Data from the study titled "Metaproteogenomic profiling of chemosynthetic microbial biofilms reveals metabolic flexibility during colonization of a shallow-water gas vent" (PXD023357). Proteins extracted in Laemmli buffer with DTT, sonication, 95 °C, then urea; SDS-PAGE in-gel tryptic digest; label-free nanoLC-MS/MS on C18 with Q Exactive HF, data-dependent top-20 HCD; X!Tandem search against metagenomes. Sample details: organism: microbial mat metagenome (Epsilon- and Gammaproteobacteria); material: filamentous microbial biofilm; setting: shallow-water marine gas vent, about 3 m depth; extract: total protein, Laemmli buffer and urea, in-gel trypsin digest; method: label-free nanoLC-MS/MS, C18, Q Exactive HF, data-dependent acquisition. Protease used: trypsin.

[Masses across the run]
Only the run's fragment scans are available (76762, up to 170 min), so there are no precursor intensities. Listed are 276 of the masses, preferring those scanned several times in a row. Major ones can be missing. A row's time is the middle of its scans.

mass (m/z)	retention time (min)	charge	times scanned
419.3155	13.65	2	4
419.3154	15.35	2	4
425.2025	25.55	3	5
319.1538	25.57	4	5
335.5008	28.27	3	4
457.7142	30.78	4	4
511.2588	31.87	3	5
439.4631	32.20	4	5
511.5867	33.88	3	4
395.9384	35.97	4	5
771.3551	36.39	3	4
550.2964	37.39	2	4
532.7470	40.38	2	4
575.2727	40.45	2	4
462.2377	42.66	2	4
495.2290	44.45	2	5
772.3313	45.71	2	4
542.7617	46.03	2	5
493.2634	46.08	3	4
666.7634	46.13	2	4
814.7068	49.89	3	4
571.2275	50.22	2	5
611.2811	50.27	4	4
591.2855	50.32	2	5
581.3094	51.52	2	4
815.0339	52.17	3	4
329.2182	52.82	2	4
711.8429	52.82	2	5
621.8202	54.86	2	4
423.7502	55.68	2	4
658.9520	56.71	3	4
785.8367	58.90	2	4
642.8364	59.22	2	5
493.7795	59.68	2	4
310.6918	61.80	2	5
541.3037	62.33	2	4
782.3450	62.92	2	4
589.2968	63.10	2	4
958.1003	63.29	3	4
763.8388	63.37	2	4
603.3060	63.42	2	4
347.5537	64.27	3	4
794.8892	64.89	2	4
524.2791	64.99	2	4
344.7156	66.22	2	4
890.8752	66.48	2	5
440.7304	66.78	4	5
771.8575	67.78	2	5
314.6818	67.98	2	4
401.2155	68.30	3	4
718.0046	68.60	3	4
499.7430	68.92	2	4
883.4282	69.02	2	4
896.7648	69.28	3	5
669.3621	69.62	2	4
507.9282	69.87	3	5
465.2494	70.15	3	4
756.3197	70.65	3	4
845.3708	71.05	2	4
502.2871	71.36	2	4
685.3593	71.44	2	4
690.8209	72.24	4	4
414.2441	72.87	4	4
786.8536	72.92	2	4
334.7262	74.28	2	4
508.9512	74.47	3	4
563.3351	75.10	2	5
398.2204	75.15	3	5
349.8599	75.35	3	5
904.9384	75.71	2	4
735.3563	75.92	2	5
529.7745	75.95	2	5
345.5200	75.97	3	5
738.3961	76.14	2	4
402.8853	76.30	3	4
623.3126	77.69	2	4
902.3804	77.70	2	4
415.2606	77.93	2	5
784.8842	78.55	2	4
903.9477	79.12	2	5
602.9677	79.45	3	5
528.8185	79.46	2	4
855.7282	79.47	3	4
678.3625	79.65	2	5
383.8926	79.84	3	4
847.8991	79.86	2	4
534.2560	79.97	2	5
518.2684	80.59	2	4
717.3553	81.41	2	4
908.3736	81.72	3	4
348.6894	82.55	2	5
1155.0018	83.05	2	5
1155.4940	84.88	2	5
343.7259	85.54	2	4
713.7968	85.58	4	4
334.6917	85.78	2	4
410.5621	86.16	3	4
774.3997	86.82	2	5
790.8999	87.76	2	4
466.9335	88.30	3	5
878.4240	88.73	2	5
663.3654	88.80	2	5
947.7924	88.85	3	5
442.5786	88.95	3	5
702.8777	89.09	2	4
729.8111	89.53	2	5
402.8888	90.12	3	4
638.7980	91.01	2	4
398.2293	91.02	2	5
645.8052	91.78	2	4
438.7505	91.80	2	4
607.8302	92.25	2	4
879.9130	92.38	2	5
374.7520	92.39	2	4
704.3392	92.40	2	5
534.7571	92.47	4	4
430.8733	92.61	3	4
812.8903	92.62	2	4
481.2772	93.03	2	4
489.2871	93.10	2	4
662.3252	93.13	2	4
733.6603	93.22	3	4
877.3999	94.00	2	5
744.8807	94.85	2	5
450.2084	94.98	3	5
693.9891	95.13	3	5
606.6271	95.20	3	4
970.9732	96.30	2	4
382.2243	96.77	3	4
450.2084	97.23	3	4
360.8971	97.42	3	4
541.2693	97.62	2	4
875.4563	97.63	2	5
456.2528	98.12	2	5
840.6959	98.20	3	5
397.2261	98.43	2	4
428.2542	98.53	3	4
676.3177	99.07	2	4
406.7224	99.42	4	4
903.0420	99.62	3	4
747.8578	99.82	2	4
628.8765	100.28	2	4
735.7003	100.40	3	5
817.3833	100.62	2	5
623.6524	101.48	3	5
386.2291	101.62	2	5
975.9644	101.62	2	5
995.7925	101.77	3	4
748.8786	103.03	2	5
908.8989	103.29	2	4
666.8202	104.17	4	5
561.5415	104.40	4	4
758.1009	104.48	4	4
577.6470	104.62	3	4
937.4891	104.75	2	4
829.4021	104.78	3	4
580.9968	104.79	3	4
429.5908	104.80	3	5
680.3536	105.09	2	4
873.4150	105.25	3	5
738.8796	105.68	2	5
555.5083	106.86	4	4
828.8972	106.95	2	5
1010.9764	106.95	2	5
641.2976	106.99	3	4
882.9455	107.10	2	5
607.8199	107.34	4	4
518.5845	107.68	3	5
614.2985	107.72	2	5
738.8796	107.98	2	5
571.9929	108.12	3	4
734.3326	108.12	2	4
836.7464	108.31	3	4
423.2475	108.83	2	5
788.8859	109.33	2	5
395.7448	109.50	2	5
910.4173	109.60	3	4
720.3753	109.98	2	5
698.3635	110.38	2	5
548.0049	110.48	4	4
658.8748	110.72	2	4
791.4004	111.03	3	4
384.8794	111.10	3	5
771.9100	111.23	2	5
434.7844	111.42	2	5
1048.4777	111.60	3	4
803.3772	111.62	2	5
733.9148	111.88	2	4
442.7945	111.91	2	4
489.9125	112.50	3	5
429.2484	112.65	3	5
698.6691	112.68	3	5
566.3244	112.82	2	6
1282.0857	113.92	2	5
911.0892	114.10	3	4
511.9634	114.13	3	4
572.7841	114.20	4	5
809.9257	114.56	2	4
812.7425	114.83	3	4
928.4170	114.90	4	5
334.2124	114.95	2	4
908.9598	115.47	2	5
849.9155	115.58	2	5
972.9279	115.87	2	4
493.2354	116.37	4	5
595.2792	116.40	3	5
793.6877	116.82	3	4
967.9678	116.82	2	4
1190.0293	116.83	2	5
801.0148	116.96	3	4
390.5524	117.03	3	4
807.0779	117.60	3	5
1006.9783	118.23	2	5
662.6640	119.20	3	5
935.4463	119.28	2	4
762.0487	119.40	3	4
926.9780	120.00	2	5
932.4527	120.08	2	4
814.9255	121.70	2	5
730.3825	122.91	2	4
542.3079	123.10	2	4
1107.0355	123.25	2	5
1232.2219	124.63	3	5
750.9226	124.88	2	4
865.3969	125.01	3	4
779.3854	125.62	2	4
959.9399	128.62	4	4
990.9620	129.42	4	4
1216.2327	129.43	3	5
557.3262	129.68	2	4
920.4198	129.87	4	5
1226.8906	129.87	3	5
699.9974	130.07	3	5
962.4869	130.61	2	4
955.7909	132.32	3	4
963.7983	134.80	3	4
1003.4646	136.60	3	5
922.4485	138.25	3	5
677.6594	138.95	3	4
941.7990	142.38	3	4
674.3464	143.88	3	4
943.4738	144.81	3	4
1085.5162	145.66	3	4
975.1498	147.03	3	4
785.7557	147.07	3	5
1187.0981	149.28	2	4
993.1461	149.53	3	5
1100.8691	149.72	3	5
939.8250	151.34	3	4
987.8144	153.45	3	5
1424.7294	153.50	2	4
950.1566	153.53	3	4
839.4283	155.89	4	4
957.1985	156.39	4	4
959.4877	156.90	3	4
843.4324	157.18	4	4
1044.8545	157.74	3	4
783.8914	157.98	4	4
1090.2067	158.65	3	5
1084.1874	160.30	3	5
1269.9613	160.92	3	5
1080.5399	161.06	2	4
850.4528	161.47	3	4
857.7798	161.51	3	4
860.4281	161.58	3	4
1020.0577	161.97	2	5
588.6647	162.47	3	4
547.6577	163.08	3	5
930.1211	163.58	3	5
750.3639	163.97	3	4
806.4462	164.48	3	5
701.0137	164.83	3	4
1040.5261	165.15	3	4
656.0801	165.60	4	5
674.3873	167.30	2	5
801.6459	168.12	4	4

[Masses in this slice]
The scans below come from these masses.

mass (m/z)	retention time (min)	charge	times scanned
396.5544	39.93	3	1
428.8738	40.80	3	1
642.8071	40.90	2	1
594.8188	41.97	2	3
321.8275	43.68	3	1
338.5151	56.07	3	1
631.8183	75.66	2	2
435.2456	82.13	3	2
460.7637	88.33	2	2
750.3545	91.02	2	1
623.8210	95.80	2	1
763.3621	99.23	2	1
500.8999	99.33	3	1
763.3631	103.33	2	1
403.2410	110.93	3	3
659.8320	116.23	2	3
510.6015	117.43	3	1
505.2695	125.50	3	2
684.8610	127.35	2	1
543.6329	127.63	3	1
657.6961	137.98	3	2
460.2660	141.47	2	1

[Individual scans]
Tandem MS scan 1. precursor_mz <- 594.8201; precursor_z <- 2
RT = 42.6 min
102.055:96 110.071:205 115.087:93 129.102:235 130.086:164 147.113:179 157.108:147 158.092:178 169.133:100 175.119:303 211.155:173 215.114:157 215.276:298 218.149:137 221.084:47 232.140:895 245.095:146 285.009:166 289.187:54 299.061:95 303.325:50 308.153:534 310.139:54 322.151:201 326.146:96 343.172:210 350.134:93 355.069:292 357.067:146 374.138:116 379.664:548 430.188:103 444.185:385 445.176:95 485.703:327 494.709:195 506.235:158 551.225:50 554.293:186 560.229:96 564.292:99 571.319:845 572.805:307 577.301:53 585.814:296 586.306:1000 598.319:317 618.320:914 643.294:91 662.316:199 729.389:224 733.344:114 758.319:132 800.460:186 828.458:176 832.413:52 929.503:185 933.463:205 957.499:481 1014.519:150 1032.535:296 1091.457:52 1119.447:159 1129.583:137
Interpretation: RVTVN(+0.98)GTVEGR
Match probability: 0.99
Next best: none
What each peak is:
- y1, 175.119
- y2, 232.140
- y6, 618.320
- y7, 733.344
- y8, 832.413
- y9, 933.463
- y10, 1032.535
- b5, 571.319
- b7, 729.389
- b8, 828.458
- b9, 957.499
- b10, 1014.519
- y1-H2O, 157.108
- y1-NH3, 158.092
- y2-NH3, 215.114
- y3-H2O, 343.172
- b5-NH3, 554.293
- a8, 800.460
- a9, 929.503
- parent-H2O²⁺, 585.814
- parent-NH3²⁺, 586.306
- imm E, 102.055

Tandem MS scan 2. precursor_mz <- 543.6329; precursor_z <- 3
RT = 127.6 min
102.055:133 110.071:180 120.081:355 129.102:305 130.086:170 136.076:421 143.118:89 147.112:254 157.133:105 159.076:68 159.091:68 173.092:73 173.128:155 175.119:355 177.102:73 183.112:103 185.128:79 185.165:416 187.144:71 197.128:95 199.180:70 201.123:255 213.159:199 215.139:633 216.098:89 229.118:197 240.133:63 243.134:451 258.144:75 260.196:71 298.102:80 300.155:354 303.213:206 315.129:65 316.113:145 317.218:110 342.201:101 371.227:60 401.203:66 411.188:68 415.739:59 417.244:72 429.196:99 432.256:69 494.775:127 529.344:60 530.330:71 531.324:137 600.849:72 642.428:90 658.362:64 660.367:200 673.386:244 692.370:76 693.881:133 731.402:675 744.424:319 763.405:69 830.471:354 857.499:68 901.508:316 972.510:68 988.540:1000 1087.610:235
Interpretation: IEADLVSAVAEVEKR
Match probability: 0.99
Next best: none
What each peak is:
- y1, 175.119
- y2, 303.213
- y3, 432.256
- y4, 531.324
- y5, 660.367
- y6, 731.402
- y7, 830.471
- y7²⁺, 415.739
- y8, 901.508
- y9, 988.540
- y9²⁺, 494.775
- y10, 1087.610
- y11²⁺, 600.849
- y12²⁺, 658.362
- y13²⁺, 693.881
- b2, 243.134
- b4, 429.196
- b4-H2O, 411.188
- a2, 215.139
- a4, 401.203
- int(SA), 159.076
- int(LV-CO), 185.165
- int(DL-CO), 201.123
- int(LV), 213.159
- int(DL), 229.118
- int(EK-H2O), 240.133
- int(EK), 258.144
- int(EAD-H2O), 298.102
- int(ADL), 300.155
- int(EAD), 316.113
- int(LVSA), 371.227
- imm E, 102.055

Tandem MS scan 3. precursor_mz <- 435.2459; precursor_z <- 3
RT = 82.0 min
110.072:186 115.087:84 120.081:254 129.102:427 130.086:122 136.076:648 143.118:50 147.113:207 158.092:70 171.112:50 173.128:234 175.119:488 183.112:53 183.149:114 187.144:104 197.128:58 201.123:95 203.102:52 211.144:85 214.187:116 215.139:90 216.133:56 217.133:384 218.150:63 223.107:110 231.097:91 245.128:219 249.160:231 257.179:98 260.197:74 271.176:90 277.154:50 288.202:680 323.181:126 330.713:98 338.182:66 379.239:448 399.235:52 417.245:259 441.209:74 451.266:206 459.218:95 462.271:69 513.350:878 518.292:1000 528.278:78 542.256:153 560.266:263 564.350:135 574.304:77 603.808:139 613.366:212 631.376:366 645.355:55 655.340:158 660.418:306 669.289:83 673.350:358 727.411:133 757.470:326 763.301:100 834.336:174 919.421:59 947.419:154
Interpretation: GGSKETLLTEIR
Match probability: 0.99
Next best: none
What each peak is:
- y1, 175.119
- y2, 288.202
- y3, 417.245
- y4, 518.292
- y5, 631.376
- b5, 459.218
- b6, 560.266
- b7, 673.350
- y1-NH3, 158.092
- y2-NH3, 271.176
- y3-H2O, 399.235
- y5-H2O, 613.366
- b5-H2O, 441.209
- b6-H2O, 542.256
- b7-H2O, 655.340
- a7, 645.355

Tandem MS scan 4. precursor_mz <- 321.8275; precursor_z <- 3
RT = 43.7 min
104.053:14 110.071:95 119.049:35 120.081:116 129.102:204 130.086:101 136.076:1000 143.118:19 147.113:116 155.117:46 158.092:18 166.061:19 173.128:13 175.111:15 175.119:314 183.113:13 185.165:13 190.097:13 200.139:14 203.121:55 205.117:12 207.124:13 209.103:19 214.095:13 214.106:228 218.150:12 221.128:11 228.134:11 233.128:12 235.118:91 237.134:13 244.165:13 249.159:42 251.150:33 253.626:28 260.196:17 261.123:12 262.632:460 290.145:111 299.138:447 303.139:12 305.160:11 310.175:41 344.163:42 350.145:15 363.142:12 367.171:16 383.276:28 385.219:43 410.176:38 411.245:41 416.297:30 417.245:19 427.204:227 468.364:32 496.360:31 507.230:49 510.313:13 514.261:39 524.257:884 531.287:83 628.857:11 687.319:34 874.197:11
Interpretation: IYYPHDR
Match probability: 0.99
Next best: none
What each peak is:
- y1, 175.119
- y2, 290.145
- y3, 427.204
- y3²⁺, 214.106
- y4, 524.257
- y4²⁺, 262.632
- y5, 687.319
- y5²⁺, 344.163
- y1-NH3, 158.092
- y3-NH3, 410.176
- y4-NH3, 507.230
- y4-H2O²⁺, 253.626
- a2, 249.159
- int(PH-CO), 207.124
- int(YP-CO), 233.128
- int(PH), 235.118
- int(YP), 261.123
- int(PHD), 350.145
- imm H, 110.071
- imm Y, 136.076

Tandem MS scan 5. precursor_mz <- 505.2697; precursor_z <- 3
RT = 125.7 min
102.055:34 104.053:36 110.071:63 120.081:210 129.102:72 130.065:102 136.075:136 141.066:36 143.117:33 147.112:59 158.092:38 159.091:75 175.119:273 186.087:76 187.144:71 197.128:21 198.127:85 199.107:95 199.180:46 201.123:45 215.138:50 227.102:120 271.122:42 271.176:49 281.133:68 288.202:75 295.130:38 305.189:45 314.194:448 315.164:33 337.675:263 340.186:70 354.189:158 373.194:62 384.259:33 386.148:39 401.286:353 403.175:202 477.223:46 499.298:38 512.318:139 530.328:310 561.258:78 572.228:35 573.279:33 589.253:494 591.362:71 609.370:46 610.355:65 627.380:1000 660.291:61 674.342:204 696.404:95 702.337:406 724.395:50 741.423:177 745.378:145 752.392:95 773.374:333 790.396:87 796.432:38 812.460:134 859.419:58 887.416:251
Interpretation: no peptide assigned

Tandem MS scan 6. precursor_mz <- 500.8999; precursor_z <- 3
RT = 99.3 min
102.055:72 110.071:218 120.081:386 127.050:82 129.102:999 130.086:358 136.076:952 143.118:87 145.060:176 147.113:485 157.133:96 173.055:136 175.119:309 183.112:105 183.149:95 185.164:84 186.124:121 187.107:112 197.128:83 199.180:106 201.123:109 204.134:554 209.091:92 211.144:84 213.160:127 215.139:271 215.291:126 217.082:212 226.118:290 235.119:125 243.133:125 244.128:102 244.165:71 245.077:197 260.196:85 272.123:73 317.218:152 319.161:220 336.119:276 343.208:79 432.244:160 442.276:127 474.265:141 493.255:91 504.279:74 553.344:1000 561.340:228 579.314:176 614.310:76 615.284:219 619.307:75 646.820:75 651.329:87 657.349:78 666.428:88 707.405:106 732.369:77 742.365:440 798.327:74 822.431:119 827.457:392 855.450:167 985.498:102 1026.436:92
Interpretation: DGVDEYN(+0.98)KFIDGK
Match probability: 0.99
Next best: none
What each peak is:
- y1, 147.113
- y2, 204.134
- y3, 319.161
- y4, 432.244
- y5, 579.314
- y6, 707.405
- y7, 822.431
- y8, 985.498
- y8²⁺, 493.255
- y10²⁺, 615.284
- b2, 173.055
- b3, 272.123
- y1-H2O, 129.102
- y1-NH3, 130.086
- y2-H2O, 186.124
- y2-NH3, 187.107
- a2, 145.060
- a3, 244.128
- int(N(+0.98)KFI), 504.279
- imm E, 102.055
- imm F, 120.081
- imm Y, 136.076

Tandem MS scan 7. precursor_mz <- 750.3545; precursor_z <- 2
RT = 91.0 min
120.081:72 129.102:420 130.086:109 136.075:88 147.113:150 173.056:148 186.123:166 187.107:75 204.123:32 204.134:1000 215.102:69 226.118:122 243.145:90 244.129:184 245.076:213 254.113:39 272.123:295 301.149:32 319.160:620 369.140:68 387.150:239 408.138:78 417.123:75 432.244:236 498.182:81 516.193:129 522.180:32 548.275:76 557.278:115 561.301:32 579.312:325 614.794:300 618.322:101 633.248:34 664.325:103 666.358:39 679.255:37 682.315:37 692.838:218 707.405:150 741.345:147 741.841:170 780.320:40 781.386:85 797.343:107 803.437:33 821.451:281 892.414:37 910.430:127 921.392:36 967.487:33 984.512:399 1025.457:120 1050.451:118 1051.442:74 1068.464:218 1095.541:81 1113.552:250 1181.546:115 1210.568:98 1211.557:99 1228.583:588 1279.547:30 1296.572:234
Against scan 6, this peptide measures about 0.98 Da lighter. Recurring here: that scan's b2, b3, y1, y2, y3, y4, y5 and y6. Moved by the same mass, divided by the ion's charge: scan 6's y7 to 821.451, y8 to 984.512, y10²⁺ to 614.794.
Interpretation: DGVDEYNKFIDGK
Match probability: 0.99
Next best: none
What each peak is:
- y1, 147.113
- y2, 204.134
- y3, 319.160
- y4, 432.244
- y5, 579.312
- y6, 707.405
- y7, 821.451
- y8, 984.512
- y9, 1113.552
- y9²⁺, 557.278
- y10, 1228.583
- y10²⁺, 614.794
- y11²⁺, 664.325
- y12²⁺, 692.838
- b2, 173.056
- b3, 272.123
- b4, 387.150
- b5, 516.193
- b6, 679.255
- b8, 921.392
- b9, 1068.464
- b10, 1181.546
- b11, 1296.572
- y1-H2O, 129.102
- y1-NH3, 130.086
- y2-H2O, 186.123
- y2-NH3, 187.107
- y3-H2O, 301.149
- y5-H2O, 561.301
- y7-H2O, 803.437
- y8-NH3, 967.487
- y9-H2O, 1095.541
- y9-H2O²⁺, 548.275
- y10-H2O, 1210.568
- y10-NH3, 1211.557
- b3-H2O, 254.113
- b4-H2O, 369.140
- b5-H2O, 498.182
- b9-H2O, 1050.451
- b9-NH3, 1051.442
- b11-NH3, 1279.547
- a3, 244.129
- parent-H2O²⁺, 741.345
- parent-NH3²⁺, 741.841
- int(VD), 215.102
- int(NK), 243.145
- int(DE), 245.076
- int(DEY), 408.138
- int(DEYN), 522.180
- imm F, 120.081
- imm Y, 136.075

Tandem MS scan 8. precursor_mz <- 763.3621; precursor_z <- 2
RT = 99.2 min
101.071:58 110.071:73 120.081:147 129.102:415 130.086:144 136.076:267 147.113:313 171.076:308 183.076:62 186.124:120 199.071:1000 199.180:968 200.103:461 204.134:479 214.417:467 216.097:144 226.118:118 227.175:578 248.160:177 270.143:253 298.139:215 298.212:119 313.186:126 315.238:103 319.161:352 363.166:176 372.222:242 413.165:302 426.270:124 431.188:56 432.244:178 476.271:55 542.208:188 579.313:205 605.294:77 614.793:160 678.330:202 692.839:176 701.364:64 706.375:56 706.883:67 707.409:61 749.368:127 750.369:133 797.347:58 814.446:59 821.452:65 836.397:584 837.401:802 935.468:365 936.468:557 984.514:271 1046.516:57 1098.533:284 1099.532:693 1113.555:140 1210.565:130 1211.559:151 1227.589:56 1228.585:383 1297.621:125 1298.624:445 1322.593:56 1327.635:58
Compared with scan 7, the neutral mass is about 26.02 Da heavier. Shared peaks include that scan's y5, y6, y7, y8, y9, y10, y10²⁺ and y12²⁺. Moved by the same mass: scan 7's b2 to 199.071, b3 to 298.139, b4 to 413.165, b5 to 542.208, b11 to 1322.593.
Interpretation: (+26.02)-DGVDEYNKFIDGK
Match probability: 0.90
Next best: none
What each peak is:
- y1, 147.113
- y2, 204.134
- y3, 319.161
- y4, 432.244
- y5, 579.313
- y6, 707.409
- y7, 821.452
- y8, 984.514
- y9, 1113.555
- y10, 1228.585
- y10²⁺, 614.793
- y12²⁺, 692.839
- b2, 199.071
- b3, 298.139
- b4, 413.165
- b5, 542.208
- b11, 1322.593
- y1-H2O, 129.102
- y1-NH3, 130.086
- y2-H2O, 186.124
- y10-H2O, 1210.565
- y10-NH3, 1211.559
- a2, 171.076
- a3, 270.143
- imm F, 120.081
- imm Y, 136.076

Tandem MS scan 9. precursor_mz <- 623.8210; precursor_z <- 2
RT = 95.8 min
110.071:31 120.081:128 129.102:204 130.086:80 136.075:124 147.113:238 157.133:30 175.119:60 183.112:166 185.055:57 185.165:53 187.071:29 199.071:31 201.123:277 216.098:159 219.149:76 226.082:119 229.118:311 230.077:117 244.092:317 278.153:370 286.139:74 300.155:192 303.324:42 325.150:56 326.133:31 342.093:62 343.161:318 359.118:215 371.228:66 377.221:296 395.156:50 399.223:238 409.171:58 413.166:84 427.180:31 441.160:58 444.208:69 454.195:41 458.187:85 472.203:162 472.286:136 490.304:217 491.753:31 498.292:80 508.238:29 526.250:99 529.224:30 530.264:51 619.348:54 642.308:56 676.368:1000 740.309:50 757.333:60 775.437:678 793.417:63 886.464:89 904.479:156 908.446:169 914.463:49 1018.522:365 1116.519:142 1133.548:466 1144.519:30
Interpretation: IDNEVGEIVMK
Match probability: 0.99
Next best: none
What each peak is:
- y1, 147.113
- y2, 278.153
- y3, 377.221
- y4, 490.304
- y5, 619.348
- y6, 676.368
- y7, 775.437
- y8, 904.479
- y9, 1018.522
- y10, 1133.548
- b2, 229.118
- b3, 343.161
- b4, 472.203
- b7, 757.333
- y1-H2O, 129.102
- y1-NH3, 130.086
- y8-H2O, 886.464
- y10-NH3, 1116.519
- b3-H2O, 325.150
- b3-NH3, 326.133
- b4-H2O, 454.195
- b7-NH3, 740.309
- a2, 201.123
- a4, 444.208
- int(GE), 187.071
- int(NE-CO), 216.098
- int(NE-H2O), 226.082
- int(DN), 230.077
- int(NE), 244.092
- int(EVG), 286.139
- int(GEI), 300.155
- int(DNE), 359.118
- int(VGEI), 399.223
- int(DNEV), 458.187

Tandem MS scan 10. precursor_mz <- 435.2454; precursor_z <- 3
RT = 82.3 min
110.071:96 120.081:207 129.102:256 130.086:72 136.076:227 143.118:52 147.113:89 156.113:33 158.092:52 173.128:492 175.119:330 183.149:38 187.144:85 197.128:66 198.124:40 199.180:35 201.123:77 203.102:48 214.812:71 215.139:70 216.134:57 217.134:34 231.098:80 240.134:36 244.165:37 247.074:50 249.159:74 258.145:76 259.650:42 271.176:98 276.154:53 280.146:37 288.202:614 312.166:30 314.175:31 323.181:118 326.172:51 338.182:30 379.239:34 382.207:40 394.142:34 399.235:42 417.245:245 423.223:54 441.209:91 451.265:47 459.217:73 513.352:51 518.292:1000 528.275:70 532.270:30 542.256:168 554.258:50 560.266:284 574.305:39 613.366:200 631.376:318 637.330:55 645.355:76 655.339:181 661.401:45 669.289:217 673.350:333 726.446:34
The same precursor as scan 3 and at about the same time. Shared peaks include scan 3's b5, b6, b7, y1, y2, y3, y4 and y5.
Interpretation: GGSKETLLTEIR
Match probability: 0.99
Next best: none
What each peak is:
- y1, 175.119
- y2, 288.202
- y3, 417.245
- y4, 518.292
- y4²⁺, 259.650
- y5, 631.376
- b5, 459.217
- b6, 560.266
- b7, 673.350
- y1-NH3, 158.092
- y2-NH3, 271.176
- y3-H2O, 399.235
- y5-H2O, 613.366
- y6-H2O, 726.446
- b4-H2O, 312.166
- b5-H2O, 441.209
- b6-H2O, 542.256
- b7-H2O, 655.339
- a6, 532.270
- a7, 645.355
- int(TL-CO), 187.144
- int(TL-H2O), 197.128
- int(SK-H2O), 198.124
- int(ET-CO), 203.102
- int(TL), 215.139
- int(SK), 216.134
- int(ET), 231.098
- int(KE-H2O), 240.134
- int(KE), 258.145

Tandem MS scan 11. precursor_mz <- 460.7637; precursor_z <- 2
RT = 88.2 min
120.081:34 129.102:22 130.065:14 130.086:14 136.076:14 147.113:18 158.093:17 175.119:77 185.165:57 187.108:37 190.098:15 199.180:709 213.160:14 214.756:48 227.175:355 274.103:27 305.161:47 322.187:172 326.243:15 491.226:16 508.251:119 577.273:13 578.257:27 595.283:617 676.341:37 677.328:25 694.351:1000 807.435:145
Interpretation: LLVSGEFR
Match probability: 0.99
Next best: none
What each peak is:
- y1, 175.119
- y2, 322.187
- y4, 508.251
- y5, 595.283
- y6, 694.351
- y7, 807.435
- b2, 227.175
- b3, 326.243
- y1-NH3, 158.093
- y2-NH3, 305.161
- y4-NH3, 491.226
- y5-H2O, 577.273
- y5-NH3, 578.257
- y6-H2O, 676.341
- y6-NH3, 677.328
- a2, 199.180
- int(LV-CO), 185.165
- int(VS), 187.108
- int(LV), 213.160
- int(SGE), 274.103
- imm F, 120.081

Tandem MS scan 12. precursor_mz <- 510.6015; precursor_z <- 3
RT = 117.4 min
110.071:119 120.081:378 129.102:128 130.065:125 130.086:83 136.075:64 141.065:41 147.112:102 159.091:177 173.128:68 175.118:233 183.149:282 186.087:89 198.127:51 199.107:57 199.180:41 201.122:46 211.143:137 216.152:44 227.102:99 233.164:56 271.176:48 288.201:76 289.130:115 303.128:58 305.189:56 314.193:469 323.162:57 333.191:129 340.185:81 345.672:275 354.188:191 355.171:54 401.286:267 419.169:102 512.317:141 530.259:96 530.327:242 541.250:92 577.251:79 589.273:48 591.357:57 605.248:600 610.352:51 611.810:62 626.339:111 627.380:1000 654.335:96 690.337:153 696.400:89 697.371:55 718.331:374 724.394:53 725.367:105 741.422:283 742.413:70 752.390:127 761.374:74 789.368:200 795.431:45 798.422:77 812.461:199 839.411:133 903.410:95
Interpretation: none found

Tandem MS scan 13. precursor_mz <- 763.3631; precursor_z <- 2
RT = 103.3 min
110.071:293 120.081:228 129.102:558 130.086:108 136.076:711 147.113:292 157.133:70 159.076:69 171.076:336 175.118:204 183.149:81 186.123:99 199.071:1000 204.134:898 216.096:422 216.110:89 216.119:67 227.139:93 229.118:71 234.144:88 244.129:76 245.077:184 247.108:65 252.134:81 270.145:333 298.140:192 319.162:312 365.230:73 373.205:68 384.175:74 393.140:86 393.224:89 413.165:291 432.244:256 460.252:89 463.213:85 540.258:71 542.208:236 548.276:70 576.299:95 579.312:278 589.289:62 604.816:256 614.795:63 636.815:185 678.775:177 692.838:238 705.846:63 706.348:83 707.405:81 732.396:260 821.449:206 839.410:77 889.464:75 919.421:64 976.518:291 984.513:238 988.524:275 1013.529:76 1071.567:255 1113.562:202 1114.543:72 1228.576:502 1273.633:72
The same precursor as scan 8, but 4 min later. Recurring here: scan 8's y5, y6, y7, y8, y9, y10, y10²⁺ and y12²⁺.
Interpretation: (+26.02)-DGVDEYNKFIDGK
Match probability: 0.90
Next best: none
What each peak is:
- y1, 147.113
- y2, 204.134
- y3, 319.162
- y4, 432.244
- y5, 579.312
- y6, 707.405
- y7, 821.449
- y8, 984.513
- y9, 1113.562
- y10, 1228.576
- y10²⁺, 614.795
- y12²⁺, 692.838
- b2, 199.071
- b3, 298.140
- b4, 413.165
- b5, 542.208
- y1-H2O, 129.102
- y1-NH3, 130.086
- y2-H2O, 186.123
- y9-H2O²⁺, 548.276
- a2, 171.076
- a3, 270.145
- int(ID), 229.118
- int(DE), 245.077
- imm F, 120.081
- imm Y, 136.076

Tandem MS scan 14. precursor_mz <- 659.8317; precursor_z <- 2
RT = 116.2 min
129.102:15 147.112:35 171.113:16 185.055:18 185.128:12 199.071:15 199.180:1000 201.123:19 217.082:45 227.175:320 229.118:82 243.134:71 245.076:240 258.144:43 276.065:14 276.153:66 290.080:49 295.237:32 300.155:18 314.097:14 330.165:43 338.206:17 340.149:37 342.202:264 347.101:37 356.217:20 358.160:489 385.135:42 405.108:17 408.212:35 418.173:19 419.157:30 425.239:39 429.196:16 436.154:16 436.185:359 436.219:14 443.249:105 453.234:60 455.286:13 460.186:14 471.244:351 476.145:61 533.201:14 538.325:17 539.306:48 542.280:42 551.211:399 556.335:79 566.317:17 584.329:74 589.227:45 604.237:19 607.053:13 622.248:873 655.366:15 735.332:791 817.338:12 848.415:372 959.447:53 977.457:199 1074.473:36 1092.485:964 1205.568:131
Interpretation: LLDLEDFYYK
Match probability: 0.85
Next best: none
What each peak is:
- y1, 147.112
- y5, 735.332
- y7, 977.457
- y8, 1092.485
- y9, 1205.568
- b2, 227.175
- b3, 342.202
- b4, 455.286
- b5, 584.329
- y1-H2O, 129.102
- y7-H2O, 959.447
- y8-H2O, 1074.473
- b5-H2O, 566.317
- a2, 199.180
- a5, 556.335
- int(LD-CO), 201.123
- int(ED-CO), 217.082
- int(LD), 229.118
- int(LE), 243.134
- int(ED), 245.076
- int(DLE-H2O), 340.149
- int(DLE), 358.160
- int(LDLE), 471.244
- int(DFYY), 589.227

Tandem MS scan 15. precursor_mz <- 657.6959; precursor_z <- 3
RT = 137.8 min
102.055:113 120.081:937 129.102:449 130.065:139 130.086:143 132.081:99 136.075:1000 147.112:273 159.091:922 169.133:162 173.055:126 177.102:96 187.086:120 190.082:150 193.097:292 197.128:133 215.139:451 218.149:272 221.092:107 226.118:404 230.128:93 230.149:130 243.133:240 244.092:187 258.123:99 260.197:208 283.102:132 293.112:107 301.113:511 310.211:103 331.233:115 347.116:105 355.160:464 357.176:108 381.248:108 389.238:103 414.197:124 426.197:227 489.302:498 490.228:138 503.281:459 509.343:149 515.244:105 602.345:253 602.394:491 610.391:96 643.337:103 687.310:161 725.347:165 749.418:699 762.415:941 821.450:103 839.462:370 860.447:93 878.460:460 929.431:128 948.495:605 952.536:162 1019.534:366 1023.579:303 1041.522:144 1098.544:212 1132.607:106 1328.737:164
Interpretation: N(+0.98)GQITKPVIAWC(+57.02)IGTIAK
Match probability: 0.98
Next best: none
What each peak is:
- y1, 147.112
- y2, 218.149
- y3, 331.233
- y5, 489.302
- y7, 762.415
- y8, 948.495
- y9, 1019.534
- y10, 1132.607
- y12, 1328.737
- b2, 173.055
- b3, 301.113
- b4, 414.197
- b5, 515.244
- b6, 643.337
- b8, 839.462
- b9, 952.536
- b10, 1023.579
- y1-H2O, 129.102
- y1-NH3, 130.086
- b3-H2O, 283.102
- b8-H2O, 821.450
- int(PV-CO), 169.133
- int(PV), 197.128
- int(IT), 215.139
- int(AW-CO), 230.128
- int(TK), 230.149
- int(AW), 258.123
- int(PVI), 310.211
- int(WC(+57.02)), 347.116
- int(PVIA), 381.248
- imm W, 159.091

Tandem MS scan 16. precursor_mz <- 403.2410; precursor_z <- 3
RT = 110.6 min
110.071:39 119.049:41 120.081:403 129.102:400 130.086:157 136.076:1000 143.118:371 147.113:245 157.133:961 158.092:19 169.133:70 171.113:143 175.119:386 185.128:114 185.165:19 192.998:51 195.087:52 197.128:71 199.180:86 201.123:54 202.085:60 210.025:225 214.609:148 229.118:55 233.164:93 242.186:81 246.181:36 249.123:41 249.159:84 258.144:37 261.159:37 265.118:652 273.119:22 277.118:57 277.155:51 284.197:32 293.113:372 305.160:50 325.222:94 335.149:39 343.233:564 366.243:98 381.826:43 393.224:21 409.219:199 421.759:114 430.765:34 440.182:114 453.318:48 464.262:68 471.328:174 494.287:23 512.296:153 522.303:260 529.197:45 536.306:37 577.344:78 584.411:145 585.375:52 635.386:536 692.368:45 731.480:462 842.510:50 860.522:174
Interpretation: AIYEFLKPVK
Match probability: 0.99
Next best: none
What each peak is:
- y1, 147.113
- y2, 246.181
- y3, 343.233
- y4, 471.328
- y5, 584.411
- y6, 731.480
- y6²⁺, 366.243
- y7, 860.522
- y7²⁺, 430.765
- y8²⁺, 512.296
- b2, 185.128
- y1-H2O, 129.102
- y1-NH3, 130.086
- y3-H2O, 325.222
- y4-H2O, 453.318
- y5-NH3²⁺, 284.197
- y7-H2O, 842.510
- y7-H2O²⁺, 421.759
- b9-H2O²⁺, 522.303
- a2, 157.133
- int(PV-CO), 169.133
- int(PV), 197.128
- int(FL-CO), 233.164
- int(LK), 242.186
- int(EF-CO), 249.123
- int(IY-CO), 249.159
- int(FL), 261.159
- int(YE-CO), 265.118
- int(EF), 277.118
- int(IY), 277.155
- int(YE), 293.113
- int(YEF), 440.182
- imm F, 120.081
- imm Y, 136.076

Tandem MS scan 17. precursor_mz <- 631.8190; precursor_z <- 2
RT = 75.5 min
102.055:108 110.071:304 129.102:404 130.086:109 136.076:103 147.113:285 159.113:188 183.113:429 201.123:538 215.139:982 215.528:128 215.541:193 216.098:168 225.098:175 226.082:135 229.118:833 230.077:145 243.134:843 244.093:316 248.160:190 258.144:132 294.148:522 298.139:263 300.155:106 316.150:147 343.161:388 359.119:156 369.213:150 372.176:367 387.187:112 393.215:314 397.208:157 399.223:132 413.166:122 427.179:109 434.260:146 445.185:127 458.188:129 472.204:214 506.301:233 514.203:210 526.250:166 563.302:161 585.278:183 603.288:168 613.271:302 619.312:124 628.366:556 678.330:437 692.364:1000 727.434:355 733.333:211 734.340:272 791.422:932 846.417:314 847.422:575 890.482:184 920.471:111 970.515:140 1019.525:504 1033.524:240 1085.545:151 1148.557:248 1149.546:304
Compared with scan 9, the neutral mass is about 16.00 Da heavier. Recurring here: scan 9's b2, b3, b4 and y1. Moved by the same mass: that scan's y2 to 294.148, y3 to 393.215, y4 to 506.301, y6 to 692.364, y8 to 920.471.
Interpretation: IDNEVGEIVM(+15.99)K
Match probability: 0.99
Next best: none
What each peak is:
- y1, 147.113
- y2, 294.148
- y3, 393.215
- y4, 506.301
- y6, 692.364
- y8, 920.471
- y10, 1149.546
- b2, 229.118
- b3, 343.161
- b4, 472.204
- y1-H2O, 129.102
- y1-NH3, 130.086
- y6-CH4SO, 628.366
- y7-CH4SO, 727.434
- y9-CH4SO, 970.515
- y10-CH4SO, 1085.545
- a2, 201.123
- int(GEI), 300.155
- int(DNE), 359.119
- int(VGEI), 399.223
- int(DNEV), 458.188
- imm E, 102.055

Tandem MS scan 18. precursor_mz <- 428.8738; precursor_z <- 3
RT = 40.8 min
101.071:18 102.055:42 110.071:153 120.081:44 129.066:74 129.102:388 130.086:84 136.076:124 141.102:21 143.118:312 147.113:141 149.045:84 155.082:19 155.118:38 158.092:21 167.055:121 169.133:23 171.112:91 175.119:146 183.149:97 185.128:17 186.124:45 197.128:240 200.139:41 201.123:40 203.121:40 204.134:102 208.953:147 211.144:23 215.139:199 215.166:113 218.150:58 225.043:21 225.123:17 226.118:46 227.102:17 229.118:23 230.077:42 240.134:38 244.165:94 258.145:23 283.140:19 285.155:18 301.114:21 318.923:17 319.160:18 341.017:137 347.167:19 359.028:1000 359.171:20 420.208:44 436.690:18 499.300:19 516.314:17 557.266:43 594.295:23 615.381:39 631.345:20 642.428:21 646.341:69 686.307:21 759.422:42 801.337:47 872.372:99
Interpretation: AVEIADEHTDGK
Match probability: 0.99
Next best: none
What each peak is:
- y1, 147.113
- y2, 204.134
- y3, 319.160
- y4, 420.208
- y5, 557.266
- y6, 686.307
- y7, 801.337
- y8, 872.372
- y8²⁺, 436.690
- b2, 171.112
- y1-H2O, 129.102
- y1-NH3, 130.086
- y2-H2O, 186.124
- a2, 143.118
- imm E, 102.055
- imm H, 110.071

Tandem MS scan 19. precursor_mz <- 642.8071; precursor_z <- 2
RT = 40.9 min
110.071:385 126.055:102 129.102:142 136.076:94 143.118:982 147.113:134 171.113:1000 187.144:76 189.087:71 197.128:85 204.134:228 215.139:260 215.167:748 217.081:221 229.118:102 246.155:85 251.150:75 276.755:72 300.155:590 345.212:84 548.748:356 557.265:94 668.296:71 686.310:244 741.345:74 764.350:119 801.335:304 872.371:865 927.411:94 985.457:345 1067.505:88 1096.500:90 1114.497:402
The same neutral mass as scan 18, in a different charge state and at about the same time. Recurring here: scan 18's b2, y1, y2, y5, y6, y7 and y8.
Interpretation: AVEIADEHTDGK
Match probability: 0.99
Next best: none
What each peak is:
- y1, 147.113
- y2, 204.134
- y5, 557.265
- y6, 686.310
- y7, 801.335
- y8, 872.371
- y9, 985.457
- y10, 1114.497
- b2, 171.113
- b3, 300.155
- y1-H2O, 129.102
- y6-H2O, 668.296
- y10-H2O²⁺, 548.748
- a2, 143.118
- int(TD-CO), 189.087
- int(TD), 217.081
- int(VE), 229.118
- imm H, 110.071

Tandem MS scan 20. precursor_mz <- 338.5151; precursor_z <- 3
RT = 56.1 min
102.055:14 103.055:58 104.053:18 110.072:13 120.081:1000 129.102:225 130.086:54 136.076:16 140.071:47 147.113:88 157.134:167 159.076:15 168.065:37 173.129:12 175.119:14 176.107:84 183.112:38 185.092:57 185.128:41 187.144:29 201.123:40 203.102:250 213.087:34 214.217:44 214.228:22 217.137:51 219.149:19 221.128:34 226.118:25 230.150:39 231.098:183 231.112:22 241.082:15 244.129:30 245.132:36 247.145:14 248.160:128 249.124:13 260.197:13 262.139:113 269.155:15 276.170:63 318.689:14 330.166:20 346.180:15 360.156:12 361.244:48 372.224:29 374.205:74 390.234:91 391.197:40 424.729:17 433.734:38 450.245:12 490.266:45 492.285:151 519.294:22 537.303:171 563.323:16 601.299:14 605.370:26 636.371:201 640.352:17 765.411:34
Interpretation: FTEVFKDK
Match probability: 0.99
Next best: none
What each peak is:
- y1, 147.113
- y2, 262.139
- y3, 390.234
- y4, 537.303
- y4²⁺, 269.155
- y5, 636.371
- y5²⁺, 318.689
- y6, 765.411
- y7²⁺, 433.734
- b2, 249.124
- y1-H2O, 129.102
- y1-NH3, 130.086
- y2-H2O, 244.129
- y3-H2O, 372.224
- y4-H2O, 519.294
- y6-H2O²⁺, 374.205
- y7-H2O²⁺, 424.729
- b2-H2O, 231.112
- b3-H2O, 360.156
- a2, 221.128
- int(TE-CO), 203.102
- int(TE-H2O), 213.087
- int(VF-CO), 219.149
- int(TE), 231.098
- int(VF), 247.145
- int(FK), 276.170
- int(TEV), 330.166
- int(FKD), 391.197
- int(VFKD), 490.266
- imm E, 102.055
- imm F, 120.081

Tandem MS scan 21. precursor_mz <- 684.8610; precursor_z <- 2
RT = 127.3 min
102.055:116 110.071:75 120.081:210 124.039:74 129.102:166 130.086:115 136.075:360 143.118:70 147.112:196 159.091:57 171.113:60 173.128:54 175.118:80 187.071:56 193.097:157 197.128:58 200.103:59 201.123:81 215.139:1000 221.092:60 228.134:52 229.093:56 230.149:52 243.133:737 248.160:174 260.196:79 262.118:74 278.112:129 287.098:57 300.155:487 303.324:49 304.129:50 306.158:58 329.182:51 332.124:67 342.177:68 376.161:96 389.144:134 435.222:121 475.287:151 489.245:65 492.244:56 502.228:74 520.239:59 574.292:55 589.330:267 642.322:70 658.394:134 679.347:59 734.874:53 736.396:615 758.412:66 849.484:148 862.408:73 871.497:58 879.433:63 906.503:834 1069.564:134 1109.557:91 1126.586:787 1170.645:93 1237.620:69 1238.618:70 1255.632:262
Interpretation: IEGYGLFNNITK
Match probability: 0.99
Next best: none
What each peak is:
- y1, 147.112
- y2, 248.160
- y4, 475.287
- y5, 589.330
- y6, 736.396
- y7, 849.484
- y8, 906.503
- y9, 1069.564
- y10, 1126.586
- y11, 1255.632
- b2, 243.133
- b3, 300.155
- b5, 520.239
- y1-H2O, 129.102
- y1-NH3, 130.086
- y2-H2O, 230.149
- y10-NH3, 1109.557
- y11-H2O, 1237.620
- b5-H2O, 502.228
- a2, 215.139
- a5, 492.244
- int(GL-CO), 143.118
- int(GL), 171.113
- int(EG), 187.071
- int(GY-CO), 193.097
- int(GY), 221.092
- int(NI), 228.134
- int(NN), 229.093
- int(FN), 262.118
- int(GYG), 278.112
- int(NIT), 329.182
- int(NNI), 342.177
- int(FNN), 376.161
- int(LFNN), 489.245
- imm E, 102.055
- imm F, 120.081
- imm Y, 136.075
- y11-H2O M+1, 1238.618

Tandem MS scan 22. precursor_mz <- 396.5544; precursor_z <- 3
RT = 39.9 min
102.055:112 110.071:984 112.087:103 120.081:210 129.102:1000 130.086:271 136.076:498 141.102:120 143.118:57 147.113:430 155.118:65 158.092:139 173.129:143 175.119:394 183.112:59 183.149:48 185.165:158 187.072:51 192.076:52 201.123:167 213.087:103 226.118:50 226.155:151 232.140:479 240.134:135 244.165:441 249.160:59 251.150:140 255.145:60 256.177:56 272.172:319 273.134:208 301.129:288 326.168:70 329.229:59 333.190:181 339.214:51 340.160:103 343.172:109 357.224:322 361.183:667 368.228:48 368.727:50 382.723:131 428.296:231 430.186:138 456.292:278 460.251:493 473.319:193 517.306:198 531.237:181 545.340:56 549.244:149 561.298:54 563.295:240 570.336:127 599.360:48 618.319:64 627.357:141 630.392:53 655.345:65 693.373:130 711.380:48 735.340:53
Against scan 1, the neutral mass is about 0.98 Da lighter. Recurring here: scan 1's y1, y2 and y6. Moved by the same mass: scan 1's b5 to 570.336.
Interpretation: RVTVNGTVEGR
Match probability: 0.99
Next best: none
What each peak is:
- y1, 175.119
- y2, 232.140
- y3, 361.183
- y4, 460.251
- y5, 561.298
- y6, 618.319
- b2, 256.177
- b3, 357.224
- b4, 456.292
- b5, 570.336
- b6, 627.357
- y1-NH3, 158.092
- y3-H2O, 343.172
- b2-NH3²⁺, 120.081
- b3-H2O, 339.214
- b7-NH3, 711.380
- a3, 329.229
- a4, 428.296
- a6, 599.360
- imm E, 102.055
- imm R-NH3, 112.087

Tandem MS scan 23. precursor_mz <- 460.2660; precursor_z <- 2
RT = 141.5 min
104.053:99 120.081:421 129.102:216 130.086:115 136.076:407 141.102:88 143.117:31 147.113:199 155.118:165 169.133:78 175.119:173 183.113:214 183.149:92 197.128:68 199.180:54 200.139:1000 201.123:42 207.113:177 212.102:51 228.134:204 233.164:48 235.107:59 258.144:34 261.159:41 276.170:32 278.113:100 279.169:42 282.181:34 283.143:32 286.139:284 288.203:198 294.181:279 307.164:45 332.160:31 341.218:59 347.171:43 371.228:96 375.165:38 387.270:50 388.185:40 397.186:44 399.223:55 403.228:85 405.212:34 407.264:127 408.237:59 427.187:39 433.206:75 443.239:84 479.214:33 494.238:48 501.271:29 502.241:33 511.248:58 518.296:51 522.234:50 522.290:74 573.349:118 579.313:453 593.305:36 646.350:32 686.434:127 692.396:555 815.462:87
Interpretation: NILGDLFK
Match probability: 0.50
Next best: NLLGDLFK (0.50)
What each peak is (first sequence):
- y1, 147.113
- y2, 294.181
- y3, 407.264
- y4, 522.290
- y5, 579.313
- y6, 692.396
- b2, 228.134
- b3, 341.218
- y1-H2O, 129.102
- y1-NH3, 130.086
- y2-H2O, 276.170
- a2, 200.139
- int(LF-CO), 233.164
- int(LF), 261.159
- int(LGD), 286.139
- int(ILGD), 399.223
- int(GDLF), 433.206
- imm F, 120.081

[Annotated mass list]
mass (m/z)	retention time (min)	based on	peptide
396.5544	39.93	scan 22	RVTVNGTVEGR
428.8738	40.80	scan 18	AVEIADEHTDGK
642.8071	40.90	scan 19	AVEIADEHTDGK
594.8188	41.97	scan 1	RVTVN(+0.98)GTVEGR
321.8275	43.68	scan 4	IYYPHDR
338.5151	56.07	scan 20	FTEVFKDK
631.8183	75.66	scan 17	IDNEVGEIVM(+15.99)K
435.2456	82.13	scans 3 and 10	GGSKETLLTEIR
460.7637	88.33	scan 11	LLVSGEFR
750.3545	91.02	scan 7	DGVDEYNKFIDGK
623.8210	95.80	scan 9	IDNEVGEIVMK
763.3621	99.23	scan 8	(+26.02)-DGVDEYNKFIDGK
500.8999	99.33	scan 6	DGVDEYN(+0.98)KFIDGK
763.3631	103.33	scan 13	(+26.02)-DGVDEYNKFIDGK
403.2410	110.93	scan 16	AIYEFLKPVK
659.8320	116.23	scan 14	LLDLEDFYYK
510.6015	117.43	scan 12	unknown
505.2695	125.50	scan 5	unknown
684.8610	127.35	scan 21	IEGYGLFNNITK
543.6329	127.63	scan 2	IEADLVSAVAEVEKR
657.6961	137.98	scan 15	N(+0.98)GQITKPVIAWC(+57.02)IGTIAK
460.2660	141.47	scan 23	NILGDLFK (I or L uncertain)